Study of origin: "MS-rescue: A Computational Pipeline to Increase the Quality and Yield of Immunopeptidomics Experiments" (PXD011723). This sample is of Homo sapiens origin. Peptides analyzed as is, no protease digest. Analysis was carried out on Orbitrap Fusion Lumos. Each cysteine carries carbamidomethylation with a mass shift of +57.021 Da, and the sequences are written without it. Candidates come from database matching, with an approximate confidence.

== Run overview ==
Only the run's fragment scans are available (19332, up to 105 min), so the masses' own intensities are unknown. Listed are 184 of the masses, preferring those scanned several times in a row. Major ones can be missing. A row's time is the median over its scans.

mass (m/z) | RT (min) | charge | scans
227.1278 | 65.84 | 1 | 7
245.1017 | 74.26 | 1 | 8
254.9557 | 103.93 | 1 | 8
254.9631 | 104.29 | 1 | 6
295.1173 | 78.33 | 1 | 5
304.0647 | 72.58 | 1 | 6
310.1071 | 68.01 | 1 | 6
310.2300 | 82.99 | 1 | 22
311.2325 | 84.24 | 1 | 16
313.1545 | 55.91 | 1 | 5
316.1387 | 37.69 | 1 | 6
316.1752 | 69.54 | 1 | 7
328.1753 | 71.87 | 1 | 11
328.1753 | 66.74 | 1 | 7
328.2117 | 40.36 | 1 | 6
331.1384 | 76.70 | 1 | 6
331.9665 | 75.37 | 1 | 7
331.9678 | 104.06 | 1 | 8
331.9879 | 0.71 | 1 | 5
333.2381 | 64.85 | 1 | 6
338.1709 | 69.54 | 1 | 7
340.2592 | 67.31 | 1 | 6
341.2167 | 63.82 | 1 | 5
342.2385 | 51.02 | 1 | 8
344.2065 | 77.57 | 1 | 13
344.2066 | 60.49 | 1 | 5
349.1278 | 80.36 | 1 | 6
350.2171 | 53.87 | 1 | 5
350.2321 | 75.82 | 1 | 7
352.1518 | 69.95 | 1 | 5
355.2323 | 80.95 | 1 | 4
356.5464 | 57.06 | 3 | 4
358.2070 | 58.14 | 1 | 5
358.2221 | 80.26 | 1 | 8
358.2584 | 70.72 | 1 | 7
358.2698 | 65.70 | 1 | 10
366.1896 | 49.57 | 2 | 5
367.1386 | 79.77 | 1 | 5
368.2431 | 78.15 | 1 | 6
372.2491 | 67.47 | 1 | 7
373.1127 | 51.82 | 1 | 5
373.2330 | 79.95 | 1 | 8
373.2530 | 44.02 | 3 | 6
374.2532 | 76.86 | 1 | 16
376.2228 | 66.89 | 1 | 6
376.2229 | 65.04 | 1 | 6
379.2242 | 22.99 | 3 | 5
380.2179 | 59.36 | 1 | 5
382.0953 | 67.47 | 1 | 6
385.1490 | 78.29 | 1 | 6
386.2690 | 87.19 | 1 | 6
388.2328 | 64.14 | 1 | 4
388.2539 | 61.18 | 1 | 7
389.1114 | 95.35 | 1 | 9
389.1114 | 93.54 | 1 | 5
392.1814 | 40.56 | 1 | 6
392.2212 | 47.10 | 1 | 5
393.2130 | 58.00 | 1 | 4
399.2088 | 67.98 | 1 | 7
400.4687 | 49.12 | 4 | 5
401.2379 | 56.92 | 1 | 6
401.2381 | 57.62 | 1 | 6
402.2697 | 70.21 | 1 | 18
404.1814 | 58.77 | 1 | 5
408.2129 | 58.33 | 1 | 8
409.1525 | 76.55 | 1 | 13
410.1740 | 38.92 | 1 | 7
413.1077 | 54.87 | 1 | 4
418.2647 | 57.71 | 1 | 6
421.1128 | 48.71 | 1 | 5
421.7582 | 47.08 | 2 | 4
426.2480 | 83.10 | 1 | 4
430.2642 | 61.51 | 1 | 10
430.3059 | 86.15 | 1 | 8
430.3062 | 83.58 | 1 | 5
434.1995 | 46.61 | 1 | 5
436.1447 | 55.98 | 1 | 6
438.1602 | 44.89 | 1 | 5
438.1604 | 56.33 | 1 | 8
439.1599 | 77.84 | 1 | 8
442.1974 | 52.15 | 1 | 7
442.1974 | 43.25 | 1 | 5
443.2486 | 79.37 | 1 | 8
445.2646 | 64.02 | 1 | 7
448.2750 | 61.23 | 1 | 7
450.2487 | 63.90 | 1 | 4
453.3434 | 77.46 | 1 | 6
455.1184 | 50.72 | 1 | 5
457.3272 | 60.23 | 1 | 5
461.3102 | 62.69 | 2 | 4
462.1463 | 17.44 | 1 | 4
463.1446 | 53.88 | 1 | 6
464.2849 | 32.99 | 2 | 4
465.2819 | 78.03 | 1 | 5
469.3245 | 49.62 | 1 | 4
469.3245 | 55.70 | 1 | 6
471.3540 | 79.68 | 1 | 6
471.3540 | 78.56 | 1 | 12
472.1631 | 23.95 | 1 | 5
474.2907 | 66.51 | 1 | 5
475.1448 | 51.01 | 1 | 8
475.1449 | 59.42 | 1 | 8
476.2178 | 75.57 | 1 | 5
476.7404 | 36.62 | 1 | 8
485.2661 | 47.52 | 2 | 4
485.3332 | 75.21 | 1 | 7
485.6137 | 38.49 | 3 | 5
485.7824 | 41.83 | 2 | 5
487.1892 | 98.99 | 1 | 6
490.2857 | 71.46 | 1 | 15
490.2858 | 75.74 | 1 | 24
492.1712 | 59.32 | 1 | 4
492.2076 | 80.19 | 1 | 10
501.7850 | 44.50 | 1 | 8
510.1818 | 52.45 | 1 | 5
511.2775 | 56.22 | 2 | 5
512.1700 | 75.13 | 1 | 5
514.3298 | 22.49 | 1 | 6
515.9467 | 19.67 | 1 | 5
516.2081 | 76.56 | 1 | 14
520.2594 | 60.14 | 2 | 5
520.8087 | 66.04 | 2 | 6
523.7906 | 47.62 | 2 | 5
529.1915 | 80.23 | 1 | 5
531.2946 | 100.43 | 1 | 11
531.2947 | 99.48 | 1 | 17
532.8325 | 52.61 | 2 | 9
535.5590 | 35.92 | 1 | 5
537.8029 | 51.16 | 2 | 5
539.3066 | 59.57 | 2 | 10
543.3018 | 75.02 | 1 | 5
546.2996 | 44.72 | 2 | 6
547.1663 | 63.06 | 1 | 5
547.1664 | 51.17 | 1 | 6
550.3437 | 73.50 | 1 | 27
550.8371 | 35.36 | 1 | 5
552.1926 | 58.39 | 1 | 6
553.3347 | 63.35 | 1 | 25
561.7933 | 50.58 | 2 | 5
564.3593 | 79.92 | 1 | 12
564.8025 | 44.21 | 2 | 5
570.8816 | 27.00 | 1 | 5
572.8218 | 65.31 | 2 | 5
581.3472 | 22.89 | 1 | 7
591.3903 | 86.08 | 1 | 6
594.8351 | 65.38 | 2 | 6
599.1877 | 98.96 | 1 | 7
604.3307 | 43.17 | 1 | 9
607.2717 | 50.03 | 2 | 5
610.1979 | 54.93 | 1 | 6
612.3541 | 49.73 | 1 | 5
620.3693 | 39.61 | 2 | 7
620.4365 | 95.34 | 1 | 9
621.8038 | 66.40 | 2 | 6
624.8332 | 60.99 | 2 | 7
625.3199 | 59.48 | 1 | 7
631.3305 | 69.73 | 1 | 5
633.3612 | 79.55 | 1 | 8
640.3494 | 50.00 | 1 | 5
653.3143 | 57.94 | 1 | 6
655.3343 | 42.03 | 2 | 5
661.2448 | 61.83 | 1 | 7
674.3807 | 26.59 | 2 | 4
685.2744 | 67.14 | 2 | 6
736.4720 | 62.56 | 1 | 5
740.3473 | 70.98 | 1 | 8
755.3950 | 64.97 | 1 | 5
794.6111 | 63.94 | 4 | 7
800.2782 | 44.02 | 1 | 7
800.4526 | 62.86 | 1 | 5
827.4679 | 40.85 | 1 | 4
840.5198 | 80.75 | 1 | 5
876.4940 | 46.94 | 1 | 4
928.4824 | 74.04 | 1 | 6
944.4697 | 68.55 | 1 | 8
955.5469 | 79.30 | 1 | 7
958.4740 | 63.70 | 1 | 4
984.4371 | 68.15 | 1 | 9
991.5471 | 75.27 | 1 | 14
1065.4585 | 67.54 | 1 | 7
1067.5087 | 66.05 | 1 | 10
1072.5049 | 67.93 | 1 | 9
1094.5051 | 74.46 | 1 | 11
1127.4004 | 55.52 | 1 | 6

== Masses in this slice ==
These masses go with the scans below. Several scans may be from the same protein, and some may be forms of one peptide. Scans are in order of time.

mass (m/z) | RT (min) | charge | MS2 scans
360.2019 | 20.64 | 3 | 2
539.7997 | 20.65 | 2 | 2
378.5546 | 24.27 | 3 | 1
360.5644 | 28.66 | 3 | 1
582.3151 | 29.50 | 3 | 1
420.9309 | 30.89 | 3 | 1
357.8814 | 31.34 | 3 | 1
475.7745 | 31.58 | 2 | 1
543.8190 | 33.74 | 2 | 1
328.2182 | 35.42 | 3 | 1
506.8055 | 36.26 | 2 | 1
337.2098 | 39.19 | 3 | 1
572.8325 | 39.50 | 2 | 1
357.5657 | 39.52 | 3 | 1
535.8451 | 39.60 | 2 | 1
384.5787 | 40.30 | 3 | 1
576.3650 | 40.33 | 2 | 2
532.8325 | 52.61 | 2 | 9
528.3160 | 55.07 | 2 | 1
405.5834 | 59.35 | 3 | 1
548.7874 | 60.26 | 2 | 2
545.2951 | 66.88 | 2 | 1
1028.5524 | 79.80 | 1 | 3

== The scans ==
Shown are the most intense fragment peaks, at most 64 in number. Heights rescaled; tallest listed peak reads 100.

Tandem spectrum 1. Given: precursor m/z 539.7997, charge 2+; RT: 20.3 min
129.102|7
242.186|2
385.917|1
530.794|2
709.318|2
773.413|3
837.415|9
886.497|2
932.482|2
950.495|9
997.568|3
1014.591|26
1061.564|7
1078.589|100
Possible peptides:
- KLKEQM(ox)SAK - high
- KLKEREEF - very low
More than one peptide fits the precursor and some of the fragments.
Labelled peaks for the leading candidate: 1078.589 is parent | 837.415 is y7 | 950.495 is y8 | 129.102 is y1-H2O | 773.413 is y7-CH4SO | 932.482 is b8 | 709.318 is y6 | 530.794 is parent-H2O++ | 886.497 is y8-CH4SO | 242.186 is b2

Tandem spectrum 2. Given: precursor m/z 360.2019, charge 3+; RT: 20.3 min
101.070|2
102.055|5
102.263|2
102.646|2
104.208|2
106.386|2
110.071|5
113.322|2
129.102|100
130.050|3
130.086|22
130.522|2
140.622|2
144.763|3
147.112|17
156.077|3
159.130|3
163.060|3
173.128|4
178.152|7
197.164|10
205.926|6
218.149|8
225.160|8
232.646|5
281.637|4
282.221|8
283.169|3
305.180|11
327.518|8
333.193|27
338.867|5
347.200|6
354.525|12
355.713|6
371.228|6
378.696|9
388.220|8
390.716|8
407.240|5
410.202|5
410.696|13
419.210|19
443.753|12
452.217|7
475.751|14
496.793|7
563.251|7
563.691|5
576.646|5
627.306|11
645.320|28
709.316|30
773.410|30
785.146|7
Possible peptides:
- KLKEQM(ox)SAK - very high
Labelled peaks: 129.102 is y1-H2O | 773.410 is y7-CH4SO | 709.316 is y6 | 645.320 is y6-CH4SO | 130.086 is y1-NH3 | 419.210 is y7++ | 147.112 is y1 | 475.751 is y8++ | 410.696 is y7-NH3++ | 443.753 is y8-CH4SO++ | 354.525 is parent-NH3+++ | 305.180 is y3 | 218.149 is y2 | 225.160 is b2-NH3 | 388.220 is y4-CH4SO | 452.217 is y4 | 563.251 is y5-NH3 | 371.228 is internal LKE | 338.867 is parent-CH4SO+++ | 102.055 is imm(E) | 410.202 is y7-H2O++ | 281.637 is y5-H2O++ | 101.070 is imm(Q)

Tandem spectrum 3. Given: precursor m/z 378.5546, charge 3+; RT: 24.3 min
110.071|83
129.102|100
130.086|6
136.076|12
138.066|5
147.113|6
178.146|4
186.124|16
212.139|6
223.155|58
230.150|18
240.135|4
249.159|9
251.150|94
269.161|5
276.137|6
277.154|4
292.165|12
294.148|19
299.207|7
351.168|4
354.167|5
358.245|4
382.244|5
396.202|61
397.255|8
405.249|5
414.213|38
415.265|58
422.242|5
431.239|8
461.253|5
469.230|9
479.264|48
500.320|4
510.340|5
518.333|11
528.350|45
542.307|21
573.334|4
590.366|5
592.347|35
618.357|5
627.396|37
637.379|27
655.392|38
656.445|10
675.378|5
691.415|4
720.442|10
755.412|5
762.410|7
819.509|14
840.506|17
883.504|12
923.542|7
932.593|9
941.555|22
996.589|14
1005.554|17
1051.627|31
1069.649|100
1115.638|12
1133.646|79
Possible peptides:
- HLYKLGKM(ox)K - very high
Labelled peaks: 129.102 is y1-H2O | 251.150 is b2 | 110.071 is imm(H) | 1133.646 is parent | 396.202 is b3-H2O | 223.155 is a2 | 415.265 is y4-CH4SO | 479.264 is y4 | 528.350 is y5-CH4SO | 414.213 is b3 | 655.392 is b5 | 627.396 is a5 | 592.347 is y5 | 637.379 is b5-H2O | 542.307 is b4 | 294.148 is y2 | 230.150 is y2-CH4SO | 840.506 is b7 | 186.124 is internal GK | 819.509 is y7-CH4SO | 996.589 is y8 | 136.076 is imm(Y) | 883.504 is y7 | 292.165 is internal YK | 518.333 is internal LYKL | 720.442 is y6 | 656.445 is y6-CH4SO | 249.159 is internal LY-CO | 932.593 is y8-CH4SO | 299.207 is internal KLG | 923.542 is b8-CH4SO | 147.113 is y1 | 130.086 is y1-NH3 | 276.137 is y2-H2O | 422.242 is y3 | 405.249 is internal LYK | 461.253 is y4-H2O | 277.154 is internal LY | 358.245 is y3-CH4SO | 240.135 is y4++

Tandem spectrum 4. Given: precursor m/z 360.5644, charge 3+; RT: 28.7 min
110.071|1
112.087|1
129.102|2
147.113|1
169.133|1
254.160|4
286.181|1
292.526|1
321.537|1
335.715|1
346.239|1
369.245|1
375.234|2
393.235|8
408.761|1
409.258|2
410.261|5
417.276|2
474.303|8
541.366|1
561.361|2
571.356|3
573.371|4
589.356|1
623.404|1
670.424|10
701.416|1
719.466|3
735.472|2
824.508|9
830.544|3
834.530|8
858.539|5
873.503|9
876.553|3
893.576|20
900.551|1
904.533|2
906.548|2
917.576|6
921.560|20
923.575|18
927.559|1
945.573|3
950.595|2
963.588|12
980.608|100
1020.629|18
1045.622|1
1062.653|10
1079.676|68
Possible peptides:
- RPRPVLRSV - very high
Labelled peaks: 1079.676 is parent | 923.575 is y8 | 670.424 is y6 | 474.303 is y4 | 393.235 is b3-NH3 | 858.539 is b7-NH3 | 410.261 is b3 | 573.371 is y5 | 254.160 is b2 | 945.573 is b8-NH3 | 719.466 is b6 | 906.548 is y8-NH3 | 112.087 is imm(R-NH3) | 335.715 is y6++ | 589.356 is b5-NH3

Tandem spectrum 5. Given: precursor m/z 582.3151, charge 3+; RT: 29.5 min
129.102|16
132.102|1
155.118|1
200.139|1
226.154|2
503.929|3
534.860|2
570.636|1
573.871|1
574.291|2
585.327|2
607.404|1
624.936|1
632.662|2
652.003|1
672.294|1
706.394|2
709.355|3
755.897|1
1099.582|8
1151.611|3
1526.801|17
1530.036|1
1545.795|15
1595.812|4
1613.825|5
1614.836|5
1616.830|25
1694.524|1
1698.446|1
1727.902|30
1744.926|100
Possible peptides:
- KAKASQRRQDLEDSL - very high
Labelled peaks: 1744.926 is parent | 1616.830 is y14 | 1526.801 is b13 | 1545.795 is y13 | 1614.836 is b14 iso1 | 1613.825 is b14 | 1595.812 is b14-H2O | 709.355 is y12++ | 585.327 is b10++ | 706.394 is b12++ | 200.139 is b2 | 132.102 is y1

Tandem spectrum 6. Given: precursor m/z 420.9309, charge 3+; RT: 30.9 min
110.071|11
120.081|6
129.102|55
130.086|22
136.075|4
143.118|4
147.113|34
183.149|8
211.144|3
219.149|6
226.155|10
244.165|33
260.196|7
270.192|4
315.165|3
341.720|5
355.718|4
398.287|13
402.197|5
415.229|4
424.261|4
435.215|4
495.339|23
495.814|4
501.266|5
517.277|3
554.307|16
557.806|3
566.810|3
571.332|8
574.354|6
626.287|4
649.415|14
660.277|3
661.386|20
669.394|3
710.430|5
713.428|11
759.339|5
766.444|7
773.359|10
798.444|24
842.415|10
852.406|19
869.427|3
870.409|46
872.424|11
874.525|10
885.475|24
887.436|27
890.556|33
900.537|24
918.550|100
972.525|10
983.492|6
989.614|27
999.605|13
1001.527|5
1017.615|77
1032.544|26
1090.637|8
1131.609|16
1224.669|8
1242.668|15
Possible peptides:
- RIKPPGPTAVPK - very high
Labelled peaks: 918.550 is b9 | 1017.615 is b10 | 129.102 is y1-H2O | 147.113 is y1 | 244.165 is y2 | 890.556 is a9 | 900.537 is b9-H2O | 495.339 is b4 | 130.086 is y1-NH3 | 649.415 is b6 | 999.605 is b10-H2O | 398.287 is b3 | 226.155 is y2-H2O | 766.444 is y8 | 424.261 is b8++ | 270.192 is b2 | 669.394 is y7
Likely co-fragmented peptide: KVFSHSSNLIK [z=3] - 260.196 is y2 | 574.354 is y5 | 661.386 is y6 | 798.444 is y7 | 885.475 is y8 | 887.436 is b8 | 1032.544 is y9 | 1131.609 is y10

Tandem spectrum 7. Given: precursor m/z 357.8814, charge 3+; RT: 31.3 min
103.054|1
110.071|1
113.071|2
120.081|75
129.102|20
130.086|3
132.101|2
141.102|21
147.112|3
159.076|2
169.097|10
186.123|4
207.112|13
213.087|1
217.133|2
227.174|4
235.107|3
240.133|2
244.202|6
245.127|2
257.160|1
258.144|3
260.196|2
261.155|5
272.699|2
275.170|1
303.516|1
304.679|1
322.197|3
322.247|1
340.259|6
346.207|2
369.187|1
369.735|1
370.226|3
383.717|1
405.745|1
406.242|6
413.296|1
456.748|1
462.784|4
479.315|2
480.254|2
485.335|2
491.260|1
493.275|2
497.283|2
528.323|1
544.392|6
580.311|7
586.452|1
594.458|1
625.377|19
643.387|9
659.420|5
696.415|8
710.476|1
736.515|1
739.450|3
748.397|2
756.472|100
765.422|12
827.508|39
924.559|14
Possible peptides:
- FPAPDRKKL - very high
Labelled peaks: 756.472 is y6 | 120.081 is imm(F) | 827.508 is y7 | 141.102 is internal PA-CO | 625.377 is internal PDRKK | 924.559 is y8 | 169.097 is internal PA | 544.392 is y4 | 659.420 is y5 | 462.784 is y8++ | 370.226 is y6-NH3++ | 739.450 is y6-NH3 | 132.101 is y1 | 217.133 is a2 | 272.699 is y4++ | 260.196 is y2 | 497.283 is internal PDRK | 245.127 is b2 | 369.187 is internal PDR | 369.735 is y6-H2O++ | 528.323 is internal DRKK | 413.296 is internal RKK | 405.745 is y7-NH3++ | 213.087 is internal PD

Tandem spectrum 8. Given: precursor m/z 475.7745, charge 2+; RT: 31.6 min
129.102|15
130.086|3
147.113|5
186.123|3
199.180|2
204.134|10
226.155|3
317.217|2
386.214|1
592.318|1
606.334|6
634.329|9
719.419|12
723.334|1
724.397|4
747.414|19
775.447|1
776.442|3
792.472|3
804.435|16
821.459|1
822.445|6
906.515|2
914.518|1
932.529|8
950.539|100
Possible peptides:
- GTARTFLGK - very high
Labelled peaks: 950.539 is parent | 747.414 is b7 | 804.435 is b8 | 129.102 is y1-H2O | 719.419 is a7 | 204.134 is y2 | 634.329 is b6 | 606.334 is a6 | 147.113 is y1 | 776.442 is a8 | 186.123 is y2-H2O | 130.086 is y1-NH3 | 792.472 is y7 | 317.217 is y3 | 775.447 is y7-NH3 | 386.214 is b4

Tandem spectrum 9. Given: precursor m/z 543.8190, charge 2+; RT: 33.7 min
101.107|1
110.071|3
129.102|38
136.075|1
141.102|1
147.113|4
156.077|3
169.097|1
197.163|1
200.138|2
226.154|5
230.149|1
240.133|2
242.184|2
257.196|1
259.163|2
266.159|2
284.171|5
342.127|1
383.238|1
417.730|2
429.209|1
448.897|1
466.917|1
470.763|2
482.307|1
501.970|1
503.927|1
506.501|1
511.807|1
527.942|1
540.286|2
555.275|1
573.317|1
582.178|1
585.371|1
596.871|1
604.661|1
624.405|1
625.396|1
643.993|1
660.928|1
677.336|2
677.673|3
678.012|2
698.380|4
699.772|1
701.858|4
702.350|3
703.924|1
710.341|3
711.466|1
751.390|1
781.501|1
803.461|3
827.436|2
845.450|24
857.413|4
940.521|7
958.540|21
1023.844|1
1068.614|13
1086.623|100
Possible peptides:
- KLFSEVVHK - very high
Labelled peaks: 1086.623 is parent | 129.102 is y1-H2O | 845.450 is y7 | 958.540 is y8 | 940.521 is b8 | 284.171 is y2 | 698.380 is y6 | 147.113 is y1 | 110.071 is imm(H) | 803.461 is b7 | 470.763 is b8++ | 242.184 is b2 | 266.159 is y2-H2O | 827.436 is y7-H2O | 383.238 is y3 | 482.307 is y4 | 101.107 is a1

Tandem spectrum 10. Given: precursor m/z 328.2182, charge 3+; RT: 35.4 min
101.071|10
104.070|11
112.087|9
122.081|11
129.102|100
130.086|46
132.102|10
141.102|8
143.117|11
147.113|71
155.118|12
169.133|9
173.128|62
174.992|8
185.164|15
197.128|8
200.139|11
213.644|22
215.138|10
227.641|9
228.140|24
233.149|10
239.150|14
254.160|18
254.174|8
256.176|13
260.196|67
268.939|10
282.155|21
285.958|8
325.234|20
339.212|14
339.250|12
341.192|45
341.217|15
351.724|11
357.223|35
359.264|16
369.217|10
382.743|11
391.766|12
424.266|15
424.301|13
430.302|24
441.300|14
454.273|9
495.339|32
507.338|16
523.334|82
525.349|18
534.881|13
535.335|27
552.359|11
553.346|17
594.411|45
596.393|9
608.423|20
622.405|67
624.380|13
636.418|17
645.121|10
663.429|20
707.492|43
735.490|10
Possible peptides:
- TVRPVAVLK - very high
Labelled peaks: 129.102 is y1-H2O | 147.113 is y1 | 260.196 is y2 | 173.128 is a2 | 130.086 is y1-NH3 | 357.223 is b3 | 535.335 is b5-H2O | 430.302 is y4 | 525.349 is a5 | 553.346 is b5 | 359.264 is y3 | 424.266 is internal RPVA | 339.212 is b3-H2O | 441.300 is y8++ | 624.380 is b6 | 391.766 is y7++ | 454.273 is b4 | 112.087 is imm(R-NH3) | 227.641 is b4++

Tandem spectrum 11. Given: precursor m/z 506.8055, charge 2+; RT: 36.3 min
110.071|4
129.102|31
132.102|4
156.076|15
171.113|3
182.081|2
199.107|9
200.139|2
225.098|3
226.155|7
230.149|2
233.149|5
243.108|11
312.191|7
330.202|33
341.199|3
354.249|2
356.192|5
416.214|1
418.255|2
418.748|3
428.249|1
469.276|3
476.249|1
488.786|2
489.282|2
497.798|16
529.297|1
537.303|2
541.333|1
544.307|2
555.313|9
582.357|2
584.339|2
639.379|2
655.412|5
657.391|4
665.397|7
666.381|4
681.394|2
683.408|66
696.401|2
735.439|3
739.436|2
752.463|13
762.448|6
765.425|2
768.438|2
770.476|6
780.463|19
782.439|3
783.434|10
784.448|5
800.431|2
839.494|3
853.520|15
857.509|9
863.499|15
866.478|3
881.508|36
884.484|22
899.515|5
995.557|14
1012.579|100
Possible peptides:
- KPKETVPTL - high
- NLKIDVPTL - very low
More than one peptide fits the precursor and some of the fragments.
Labelled peaks for the leading candidate: 683.408 is b6 | 881.508 is b8 | 330.202 is y3 | 780.463 is b7 | 497.798 is parent-H2O++ | 863.499 is b8-H2O | 752.463 is a7 | 555.313 is internal PKETV | 665.397 is b6-H2O | 312.191 is y3-H2O | 226.155 is b2 | 762.448 is b7-H2O | 655.412 is a6 | 233.149 is y2 | 132.102 is y1 | 666.381 is b6-NH3 | 584.339 is b5 | 354.249 is b3
Likely co-fragmented peptide: KTSNLLLSH [z=2] - 156.076 is y1 | 230.149 is b2 | 243.108 is y2 | 356.192 is y3 | 469.276 is y4 | 544.307 is b5 | 582.357 is y5 | 657.391 is b6 | 696.401 is y6 | 770.476 is b7 | 783.434 is y7 | 857.509 is b8 | 884.484 is y8

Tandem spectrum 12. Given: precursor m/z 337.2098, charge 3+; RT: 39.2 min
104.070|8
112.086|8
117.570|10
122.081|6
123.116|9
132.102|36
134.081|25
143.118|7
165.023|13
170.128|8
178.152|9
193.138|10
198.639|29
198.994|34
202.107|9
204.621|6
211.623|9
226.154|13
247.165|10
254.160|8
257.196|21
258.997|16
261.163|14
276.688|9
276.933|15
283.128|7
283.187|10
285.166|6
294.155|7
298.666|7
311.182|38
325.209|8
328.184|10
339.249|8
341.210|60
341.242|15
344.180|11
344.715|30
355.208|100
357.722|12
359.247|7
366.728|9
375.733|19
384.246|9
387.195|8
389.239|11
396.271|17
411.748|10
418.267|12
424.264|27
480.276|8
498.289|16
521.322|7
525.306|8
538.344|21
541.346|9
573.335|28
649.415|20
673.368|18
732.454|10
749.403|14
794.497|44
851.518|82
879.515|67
Possible peptides:
- GPRLPKTQL - very high
Labelled peaks: 311.182 is b3 | 132.102 is y1 | 424.264 is b4 | 649.415 is b6 | 375.733 is b7++ | 396.271 is a4 | 261.163 is b5++ | 344.180 is y3-NH3 | 283.187 is a3 | 732.454 is b7-H2O | 366.728 is b7-H2O++ | 325.209 is b6++ | 112.086 is imm(R-NH3) | 294.155 is b3-NH3 | 521.322 is b5 | 285.166 is y5-NH3++

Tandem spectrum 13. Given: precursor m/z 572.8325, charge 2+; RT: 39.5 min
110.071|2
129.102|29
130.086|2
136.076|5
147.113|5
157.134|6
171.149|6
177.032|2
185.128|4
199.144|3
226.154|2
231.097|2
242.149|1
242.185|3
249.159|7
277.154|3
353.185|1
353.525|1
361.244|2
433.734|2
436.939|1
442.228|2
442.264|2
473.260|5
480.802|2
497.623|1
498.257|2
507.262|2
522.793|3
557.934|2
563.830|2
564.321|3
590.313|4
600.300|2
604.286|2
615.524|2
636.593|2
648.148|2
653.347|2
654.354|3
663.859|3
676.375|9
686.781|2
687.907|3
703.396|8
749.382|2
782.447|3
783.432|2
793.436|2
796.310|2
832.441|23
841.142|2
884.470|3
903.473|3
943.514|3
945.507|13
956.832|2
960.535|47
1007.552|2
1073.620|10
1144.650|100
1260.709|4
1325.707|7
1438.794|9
Possible peptides:
- ALKELNDTLK - very high
Labelled peaks: 1144.650 is parent | 960.535 is y8 | 129.102 is y1-H2O | 832.441 is y7 | 1073.620 is y9 | 703.396 is y6 | 157.134 is a2 | 147.113 is y1 | 185.128 is b2 | 590.313 is y5 | 943.514 is y8-NH3 | 242.185 is y2-H2O | 564.321 is parent-NH3++ | 563.830 is parent-H2O++ | 361.244 is y3 | 442.264 is b4 | 130.086 is y1-NH3

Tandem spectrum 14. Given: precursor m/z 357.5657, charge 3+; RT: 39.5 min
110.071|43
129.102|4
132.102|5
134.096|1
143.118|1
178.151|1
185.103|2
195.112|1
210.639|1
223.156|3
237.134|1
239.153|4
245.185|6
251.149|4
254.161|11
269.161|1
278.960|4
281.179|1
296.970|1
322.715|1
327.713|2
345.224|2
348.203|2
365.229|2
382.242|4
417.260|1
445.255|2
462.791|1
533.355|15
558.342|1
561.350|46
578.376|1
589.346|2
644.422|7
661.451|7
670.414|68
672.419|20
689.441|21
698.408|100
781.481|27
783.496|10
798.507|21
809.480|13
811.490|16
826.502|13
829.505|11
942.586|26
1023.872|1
Possible peptides: no reliable match

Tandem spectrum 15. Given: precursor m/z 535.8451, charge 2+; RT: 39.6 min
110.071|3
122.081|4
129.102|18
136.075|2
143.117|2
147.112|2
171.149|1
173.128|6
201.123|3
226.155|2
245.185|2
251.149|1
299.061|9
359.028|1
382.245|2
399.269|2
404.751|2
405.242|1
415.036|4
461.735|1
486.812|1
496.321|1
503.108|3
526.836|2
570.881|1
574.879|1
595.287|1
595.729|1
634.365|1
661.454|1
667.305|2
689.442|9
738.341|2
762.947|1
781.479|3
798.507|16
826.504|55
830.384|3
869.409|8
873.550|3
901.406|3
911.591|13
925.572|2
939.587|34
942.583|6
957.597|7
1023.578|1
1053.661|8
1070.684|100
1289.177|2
Possible peptides:
- KPRPPLHLL - very high
Labelled peaks: 1070.684 is parent | 826.504 is b7 | 939.587 is b8 | 798.507 is a7 | 911.591 is a8 | 689.442 is b6 | 942.583 is y8 | 110.071 is imm(H) | 382.245 is y3 | 245.185 is y2 | 226.155 is b2 | 526.836 is parent-H2O++ | 925.572 is y8-NH3 | 404.751 is b7-H2O++ | 661.454 is a6 | 405.242 is b7-NH3++

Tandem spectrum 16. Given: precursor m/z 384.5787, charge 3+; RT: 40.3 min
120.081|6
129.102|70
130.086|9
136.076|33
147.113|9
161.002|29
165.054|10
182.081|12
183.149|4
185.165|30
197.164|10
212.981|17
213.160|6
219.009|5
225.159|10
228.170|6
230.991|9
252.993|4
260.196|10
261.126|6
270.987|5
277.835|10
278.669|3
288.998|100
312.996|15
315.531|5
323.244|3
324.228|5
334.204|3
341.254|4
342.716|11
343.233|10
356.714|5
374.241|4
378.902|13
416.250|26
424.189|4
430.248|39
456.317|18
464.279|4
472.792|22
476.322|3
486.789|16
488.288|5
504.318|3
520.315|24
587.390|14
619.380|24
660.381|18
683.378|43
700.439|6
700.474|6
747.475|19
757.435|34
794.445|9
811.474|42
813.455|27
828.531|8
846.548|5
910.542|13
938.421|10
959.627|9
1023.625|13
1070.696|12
Possible peptides:
- KLVKYLM(ox)LK - low
- KLVKYLM(ox)IK - low
The I/L forms fit the peaks equally well.
Labelled peaks for the leading candidate: 129.102 is y1-H2O | 683.378 is y5 | 811.474 is y6 | 136.076 is imm(Y) | 520.315 is y4 | 619.380 is y5-CH4SO | 747.475 is y6-CH4SO | 456.317 is y4-CH4SO | 1023.625 is y8 | 378.902 is parent-NH3+++ | 910.542 is y7 | 343.233 is y3-CH4SO | 260.196 is y2 | 225.159 is b2-NH3 | 147.113 is y1 | 794.445 is y6-NH3 | 130.086 is y1-NH3 | 959.627 is y8-CH4SO | 828.531 is b7-CH4SO | 846.548 is y7-CH4SO | 324.228 is b3-NH3 | 424.189 is internal YLM(ox) | 341.254 is b3 | 504.318 is internal LVKY | 323.244 is b3-H2O

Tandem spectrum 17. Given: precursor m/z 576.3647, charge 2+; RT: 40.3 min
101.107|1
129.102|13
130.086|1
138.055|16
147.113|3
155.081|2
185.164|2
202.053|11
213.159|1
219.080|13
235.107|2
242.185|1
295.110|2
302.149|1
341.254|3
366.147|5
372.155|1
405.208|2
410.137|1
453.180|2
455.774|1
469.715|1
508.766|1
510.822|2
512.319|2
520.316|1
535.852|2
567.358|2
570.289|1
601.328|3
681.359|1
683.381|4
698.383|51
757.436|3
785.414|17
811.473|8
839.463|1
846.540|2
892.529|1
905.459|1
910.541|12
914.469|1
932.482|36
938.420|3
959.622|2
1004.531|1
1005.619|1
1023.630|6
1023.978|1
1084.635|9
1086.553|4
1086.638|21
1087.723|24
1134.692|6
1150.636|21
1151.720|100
Possible peptides:
- KLVKYLM(ox)LK - low
- KLVKYLM(ox)IK - low
The I/L forms fit the peaks equally well.
Labelled peaks for the leading candidate: 1151.720 is parent | 129.102 is y1-H2O | 910.541 is y7 | 811.473 is y6 | 1023.630 is y8 | 683.381 is y5 | 147.113 is y1 | 341.254 is b3 | 846.540 is y7-CH4SO | 959.622 is y8-CH4SO | 512.319 is y8++ | 567.358 is parent-H2O++ | 242.185 is b2 | 892.529 is b7 | 130.086 is y1-NH3 | 520.316 is y4 | 101.107 is a1 | 455.774 is y7++ | 1005.619 is b8

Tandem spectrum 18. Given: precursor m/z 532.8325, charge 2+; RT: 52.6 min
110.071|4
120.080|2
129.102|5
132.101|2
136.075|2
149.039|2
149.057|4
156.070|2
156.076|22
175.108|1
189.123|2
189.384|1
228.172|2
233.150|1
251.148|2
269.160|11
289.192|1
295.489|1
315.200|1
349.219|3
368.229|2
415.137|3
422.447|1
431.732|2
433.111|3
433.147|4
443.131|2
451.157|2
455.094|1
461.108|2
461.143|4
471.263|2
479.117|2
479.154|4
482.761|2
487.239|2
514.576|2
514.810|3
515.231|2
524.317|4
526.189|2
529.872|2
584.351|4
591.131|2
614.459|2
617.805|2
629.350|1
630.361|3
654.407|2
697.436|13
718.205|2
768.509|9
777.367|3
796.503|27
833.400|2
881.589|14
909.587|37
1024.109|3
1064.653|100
Possible peptides:
- RISNLIVLH - very high
Labelled peaks: 1064.653 is parent | 909.587 is b8 | 796.503 is b7 | 156.076 is y1 | 881.589 is a8 | 697.436 is b6 | 269.160 is y2 | 768.509 is a7 | 584.351 is b5 | 110.071 is imm(H) | 524.317 is parent-NH3++ | 349.219 is b6++ | 471.263 is b4 | 368.229 is y3 | 251.148 is y2-H2O

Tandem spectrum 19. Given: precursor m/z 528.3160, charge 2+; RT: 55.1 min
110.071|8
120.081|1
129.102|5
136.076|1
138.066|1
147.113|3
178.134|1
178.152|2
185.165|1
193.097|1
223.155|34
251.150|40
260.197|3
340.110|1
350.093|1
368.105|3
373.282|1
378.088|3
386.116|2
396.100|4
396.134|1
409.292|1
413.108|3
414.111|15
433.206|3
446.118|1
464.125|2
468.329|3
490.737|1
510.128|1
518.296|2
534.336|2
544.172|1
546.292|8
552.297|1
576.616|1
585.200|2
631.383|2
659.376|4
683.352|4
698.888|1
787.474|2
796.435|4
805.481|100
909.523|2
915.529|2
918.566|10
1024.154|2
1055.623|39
Possible peptides:
- HLFDVALKL - high
Labelled peaks: 805.481 is y7 | 251.150 is b2 | 1055.623 is parent | 223.155 is a2 | 918.566 is y8 | 110.071 is imm(H) | 683.352 is b6 | 796.435 is b7 | 260.197 is y2 | 433.206 is internal FDVA | 787.474 is y7-H2O | 373.282 is y3 | 120.081 is imm(F)

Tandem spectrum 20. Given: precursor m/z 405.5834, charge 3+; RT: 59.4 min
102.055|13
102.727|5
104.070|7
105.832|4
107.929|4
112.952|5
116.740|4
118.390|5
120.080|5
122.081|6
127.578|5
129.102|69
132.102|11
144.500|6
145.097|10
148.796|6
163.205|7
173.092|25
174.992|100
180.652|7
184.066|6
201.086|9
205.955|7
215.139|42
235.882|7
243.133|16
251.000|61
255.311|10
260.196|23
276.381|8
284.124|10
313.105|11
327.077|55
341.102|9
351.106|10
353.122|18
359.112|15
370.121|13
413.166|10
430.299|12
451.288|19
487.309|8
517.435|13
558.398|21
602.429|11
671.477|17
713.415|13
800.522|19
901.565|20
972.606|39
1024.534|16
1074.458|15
Possible peptides:
- LEATELKGIKL - very high
Labelled peaks: 215.139 is a2 | 972.606 is y9 | 260.196 is y2 | 558.398 is y5 | 901.565 is y8 | 800.522 is y7 | 451.288 is y8++ | 671.477 is y6 | 243.133 is b2 | 102.055 is imm(E) | 430.299 is y4 | 132.102 is y1

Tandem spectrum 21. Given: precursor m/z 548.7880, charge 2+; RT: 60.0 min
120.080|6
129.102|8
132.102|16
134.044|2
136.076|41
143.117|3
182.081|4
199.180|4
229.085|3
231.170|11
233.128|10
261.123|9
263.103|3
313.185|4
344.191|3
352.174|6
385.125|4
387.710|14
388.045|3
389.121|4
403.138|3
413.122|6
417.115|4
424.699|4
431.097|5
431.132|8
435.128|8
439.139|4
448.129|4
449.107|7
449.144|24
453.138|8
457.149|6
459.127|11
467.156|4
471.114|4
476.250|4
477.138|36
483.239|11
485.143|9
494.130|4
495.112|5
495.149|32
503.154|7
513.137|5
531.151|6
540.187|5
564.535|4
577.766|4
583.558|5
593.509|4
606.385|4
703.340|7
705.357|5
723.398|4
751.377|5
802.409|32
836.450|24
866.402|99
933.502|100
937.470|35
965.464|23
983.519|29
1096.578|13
Possible peptides:
- YPSKQFDVL - very high
Labelled peaks: 933.502 is y8 | 866.402 is b7 | 136.076 is imm(Y) | 937.470 is a8 | 836.450 is y7 | 965.464 is b8 | 132.102 is y1 | 483.239 is b8++ | 231.170 is y2 | 233.128 is a2 | 261.123 is b2 | 703.340 is internal PSKQFD | 120.080 is imm(F) | 751.377 is b6 | 313.185 is internal PSK | 476.250 is b4 | 424.699 is b7-H2O++ | 263.103 is internal FD | 344.191 is internal SKQ

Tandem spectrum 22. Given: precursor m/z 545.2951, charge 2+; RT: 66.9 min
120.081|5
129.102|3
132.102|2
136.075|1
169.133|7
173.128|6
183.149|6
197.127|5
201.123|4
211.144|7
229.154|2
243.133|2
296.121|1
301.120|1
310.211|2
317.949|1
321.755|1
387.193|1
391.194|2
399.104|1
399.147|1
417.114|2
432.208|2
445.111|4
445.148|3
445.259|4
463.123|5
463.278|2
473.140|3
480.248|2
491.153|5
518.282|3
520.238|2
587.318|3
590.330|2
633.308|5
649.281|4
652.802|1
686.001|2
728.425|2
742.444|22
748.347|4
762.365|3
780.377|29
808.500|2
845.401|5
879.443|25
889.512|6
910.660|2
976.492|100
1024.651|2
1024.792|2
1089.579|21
Possible peptides:
- LPVFDKEEL - very high
Labelled peaks: 976.492 is y8 | 780.377 is y6 | 879.443 is y7 | 1089.579 is parent | 211.144 is b2 | 169.133 is internal PV-CO | 183.149 is a2 | 197.127 is internal PV | 633.308 is y5 | 120.081 is imm(F) | 518.282 is y4 | 762.365 is y6-H2O | 587.318 is internal PVFDK | 243.133 is y2-H2O | 132.102 is y1 | 310.211 is b3 | 520.238 is internal FDKE | 391.194 is internal FDK

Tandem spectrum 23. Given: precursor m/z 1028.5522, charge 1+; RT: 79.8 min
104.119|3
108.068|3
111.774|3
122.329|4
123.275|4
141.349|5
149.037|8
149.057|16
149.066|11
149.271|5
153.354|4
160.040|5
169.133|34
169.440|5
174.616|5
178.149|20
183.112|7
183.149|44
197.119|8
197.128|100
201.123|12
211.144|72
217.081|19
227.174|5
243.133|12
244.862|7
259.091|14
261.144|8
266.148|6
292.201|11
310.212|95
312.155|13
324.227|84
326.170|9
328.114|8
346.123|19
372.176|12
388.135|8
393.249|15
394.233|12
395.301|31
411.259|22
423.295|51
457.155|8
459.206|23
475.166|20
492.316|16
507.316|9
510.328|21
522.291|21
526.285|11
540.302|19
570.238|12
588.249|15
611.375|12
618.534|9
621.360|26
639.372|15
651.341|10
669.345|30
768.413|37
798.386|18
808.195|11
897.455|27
Possible peptides:
- VPILSEEEL - very high
Labelled peaks: 197.128 is b2 | 310.212 is b3 | 324.227 is internal PIL | 423.295 is b4 | 768.413 is b7 | 169.133 is a2 | 395.301 is a4 | 669.345 is internal PILSEE | 897.455 is b8 | 621.360 is b6-H2O | 459.206 is internal LSEE | 411.259 is internal PILS | 510.328 is b5 | 475.166 is internal SEEE | 346.123 is internal SEE | 540.302 is internal PILSE | 492.316 is b5-H2O | 588.249 is y5-H2O | 639.372 is b6 | 243.133 is y2-H2O | 611.375 is a6 | 372.176 is y3-H2O | 261.144 is y2 | 388.135 is internal EEE | 328.114 is internal SEE-H2O

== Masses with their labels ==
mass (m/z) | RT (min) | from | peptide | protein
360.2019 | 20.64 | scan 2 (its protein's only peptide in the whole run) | KLKEQM(ox)SAK | EXOC6 (rests on one peptide)
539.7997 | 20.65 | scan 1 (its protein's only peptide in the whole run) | KLKEQM(ox)SAK | EXOC6 (rests on one peptide)
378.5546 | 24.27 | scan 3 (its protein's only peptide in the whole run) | HLYKLGKM(ox)K | TPRKB (rests on one peptide)
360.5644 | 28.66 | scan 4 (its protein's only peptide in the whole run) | RPRPVLRSV | VHL (rests on one peptide)
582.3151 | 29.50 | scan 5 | KAKASQRRQDLEDSL | SPTAN1
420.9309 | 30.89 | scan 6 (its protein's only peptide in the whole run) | RIKPPGPTAVPK | SCML2 (rests on one peptide)
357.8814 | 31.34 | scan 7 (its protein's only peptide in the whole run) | FPAPDRKKL | SBNO1 (rests on one peptide)
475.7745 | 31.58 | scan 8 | GTARTFLGK | RPAP3
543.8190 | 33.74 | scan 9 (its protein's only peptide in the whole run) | KLFSEVVHK | CENPE (rests on one peptide)
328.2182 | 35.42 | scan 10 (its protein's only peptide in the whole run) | TVRPVAVLK | LENG8 (rests on one peptide)
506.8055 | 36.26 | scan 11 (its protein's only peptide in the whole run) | KPKETVPTL | PCNP (rests on one peptide)
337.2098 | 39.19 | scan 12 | GPRLPKTQL | MYO7B
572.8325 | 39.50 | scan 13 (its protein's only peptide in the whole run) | ALKELNDTLK | CCDC138 (rests on one peptide)
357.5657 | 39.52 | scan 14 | unknown | -
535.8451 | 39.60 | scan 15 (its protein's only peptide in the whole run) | KPRPPLHLL | ARHGEF39 (rests on one peptide)
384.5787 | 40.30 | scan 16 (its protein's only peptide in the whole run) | KLVKYLM(ox)LK (I or L uncertain) | MAGED1 (or a close relative) (rests on one peptide)
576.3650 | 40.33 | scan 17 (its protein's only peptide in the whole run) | KLVKYLM(ox)LK (I or L uncertain) | MAGED1 (or a close relative) (rests on one peptide)
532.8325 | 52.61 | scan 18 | RISNLIVLH | MCM6
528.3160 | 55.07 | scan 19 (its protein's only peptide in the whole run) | HLFDVALKL | CFAP54 (rests on one peptide)
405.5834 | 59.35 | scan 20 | LEATELKGIKL | SPTAN1
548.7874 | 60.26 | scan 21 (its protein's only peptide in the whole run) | YPSKQFDVL | EMC1 (rests on one peptide)
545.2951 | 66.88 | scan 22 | LPVFDKEEL | BCAT1
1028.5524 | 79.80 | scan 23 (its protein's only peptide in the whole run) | VPILSEEEL | CAPRIN1 (rests on one peptide)

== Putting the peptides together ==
- Scans 5 and 20: 2 peptides of Spectrin alpha chain, non-erythrocytic 1 (SPTAN1, Q13813). These scans cover residues 664-674 and 876-890 of its 2472 residues.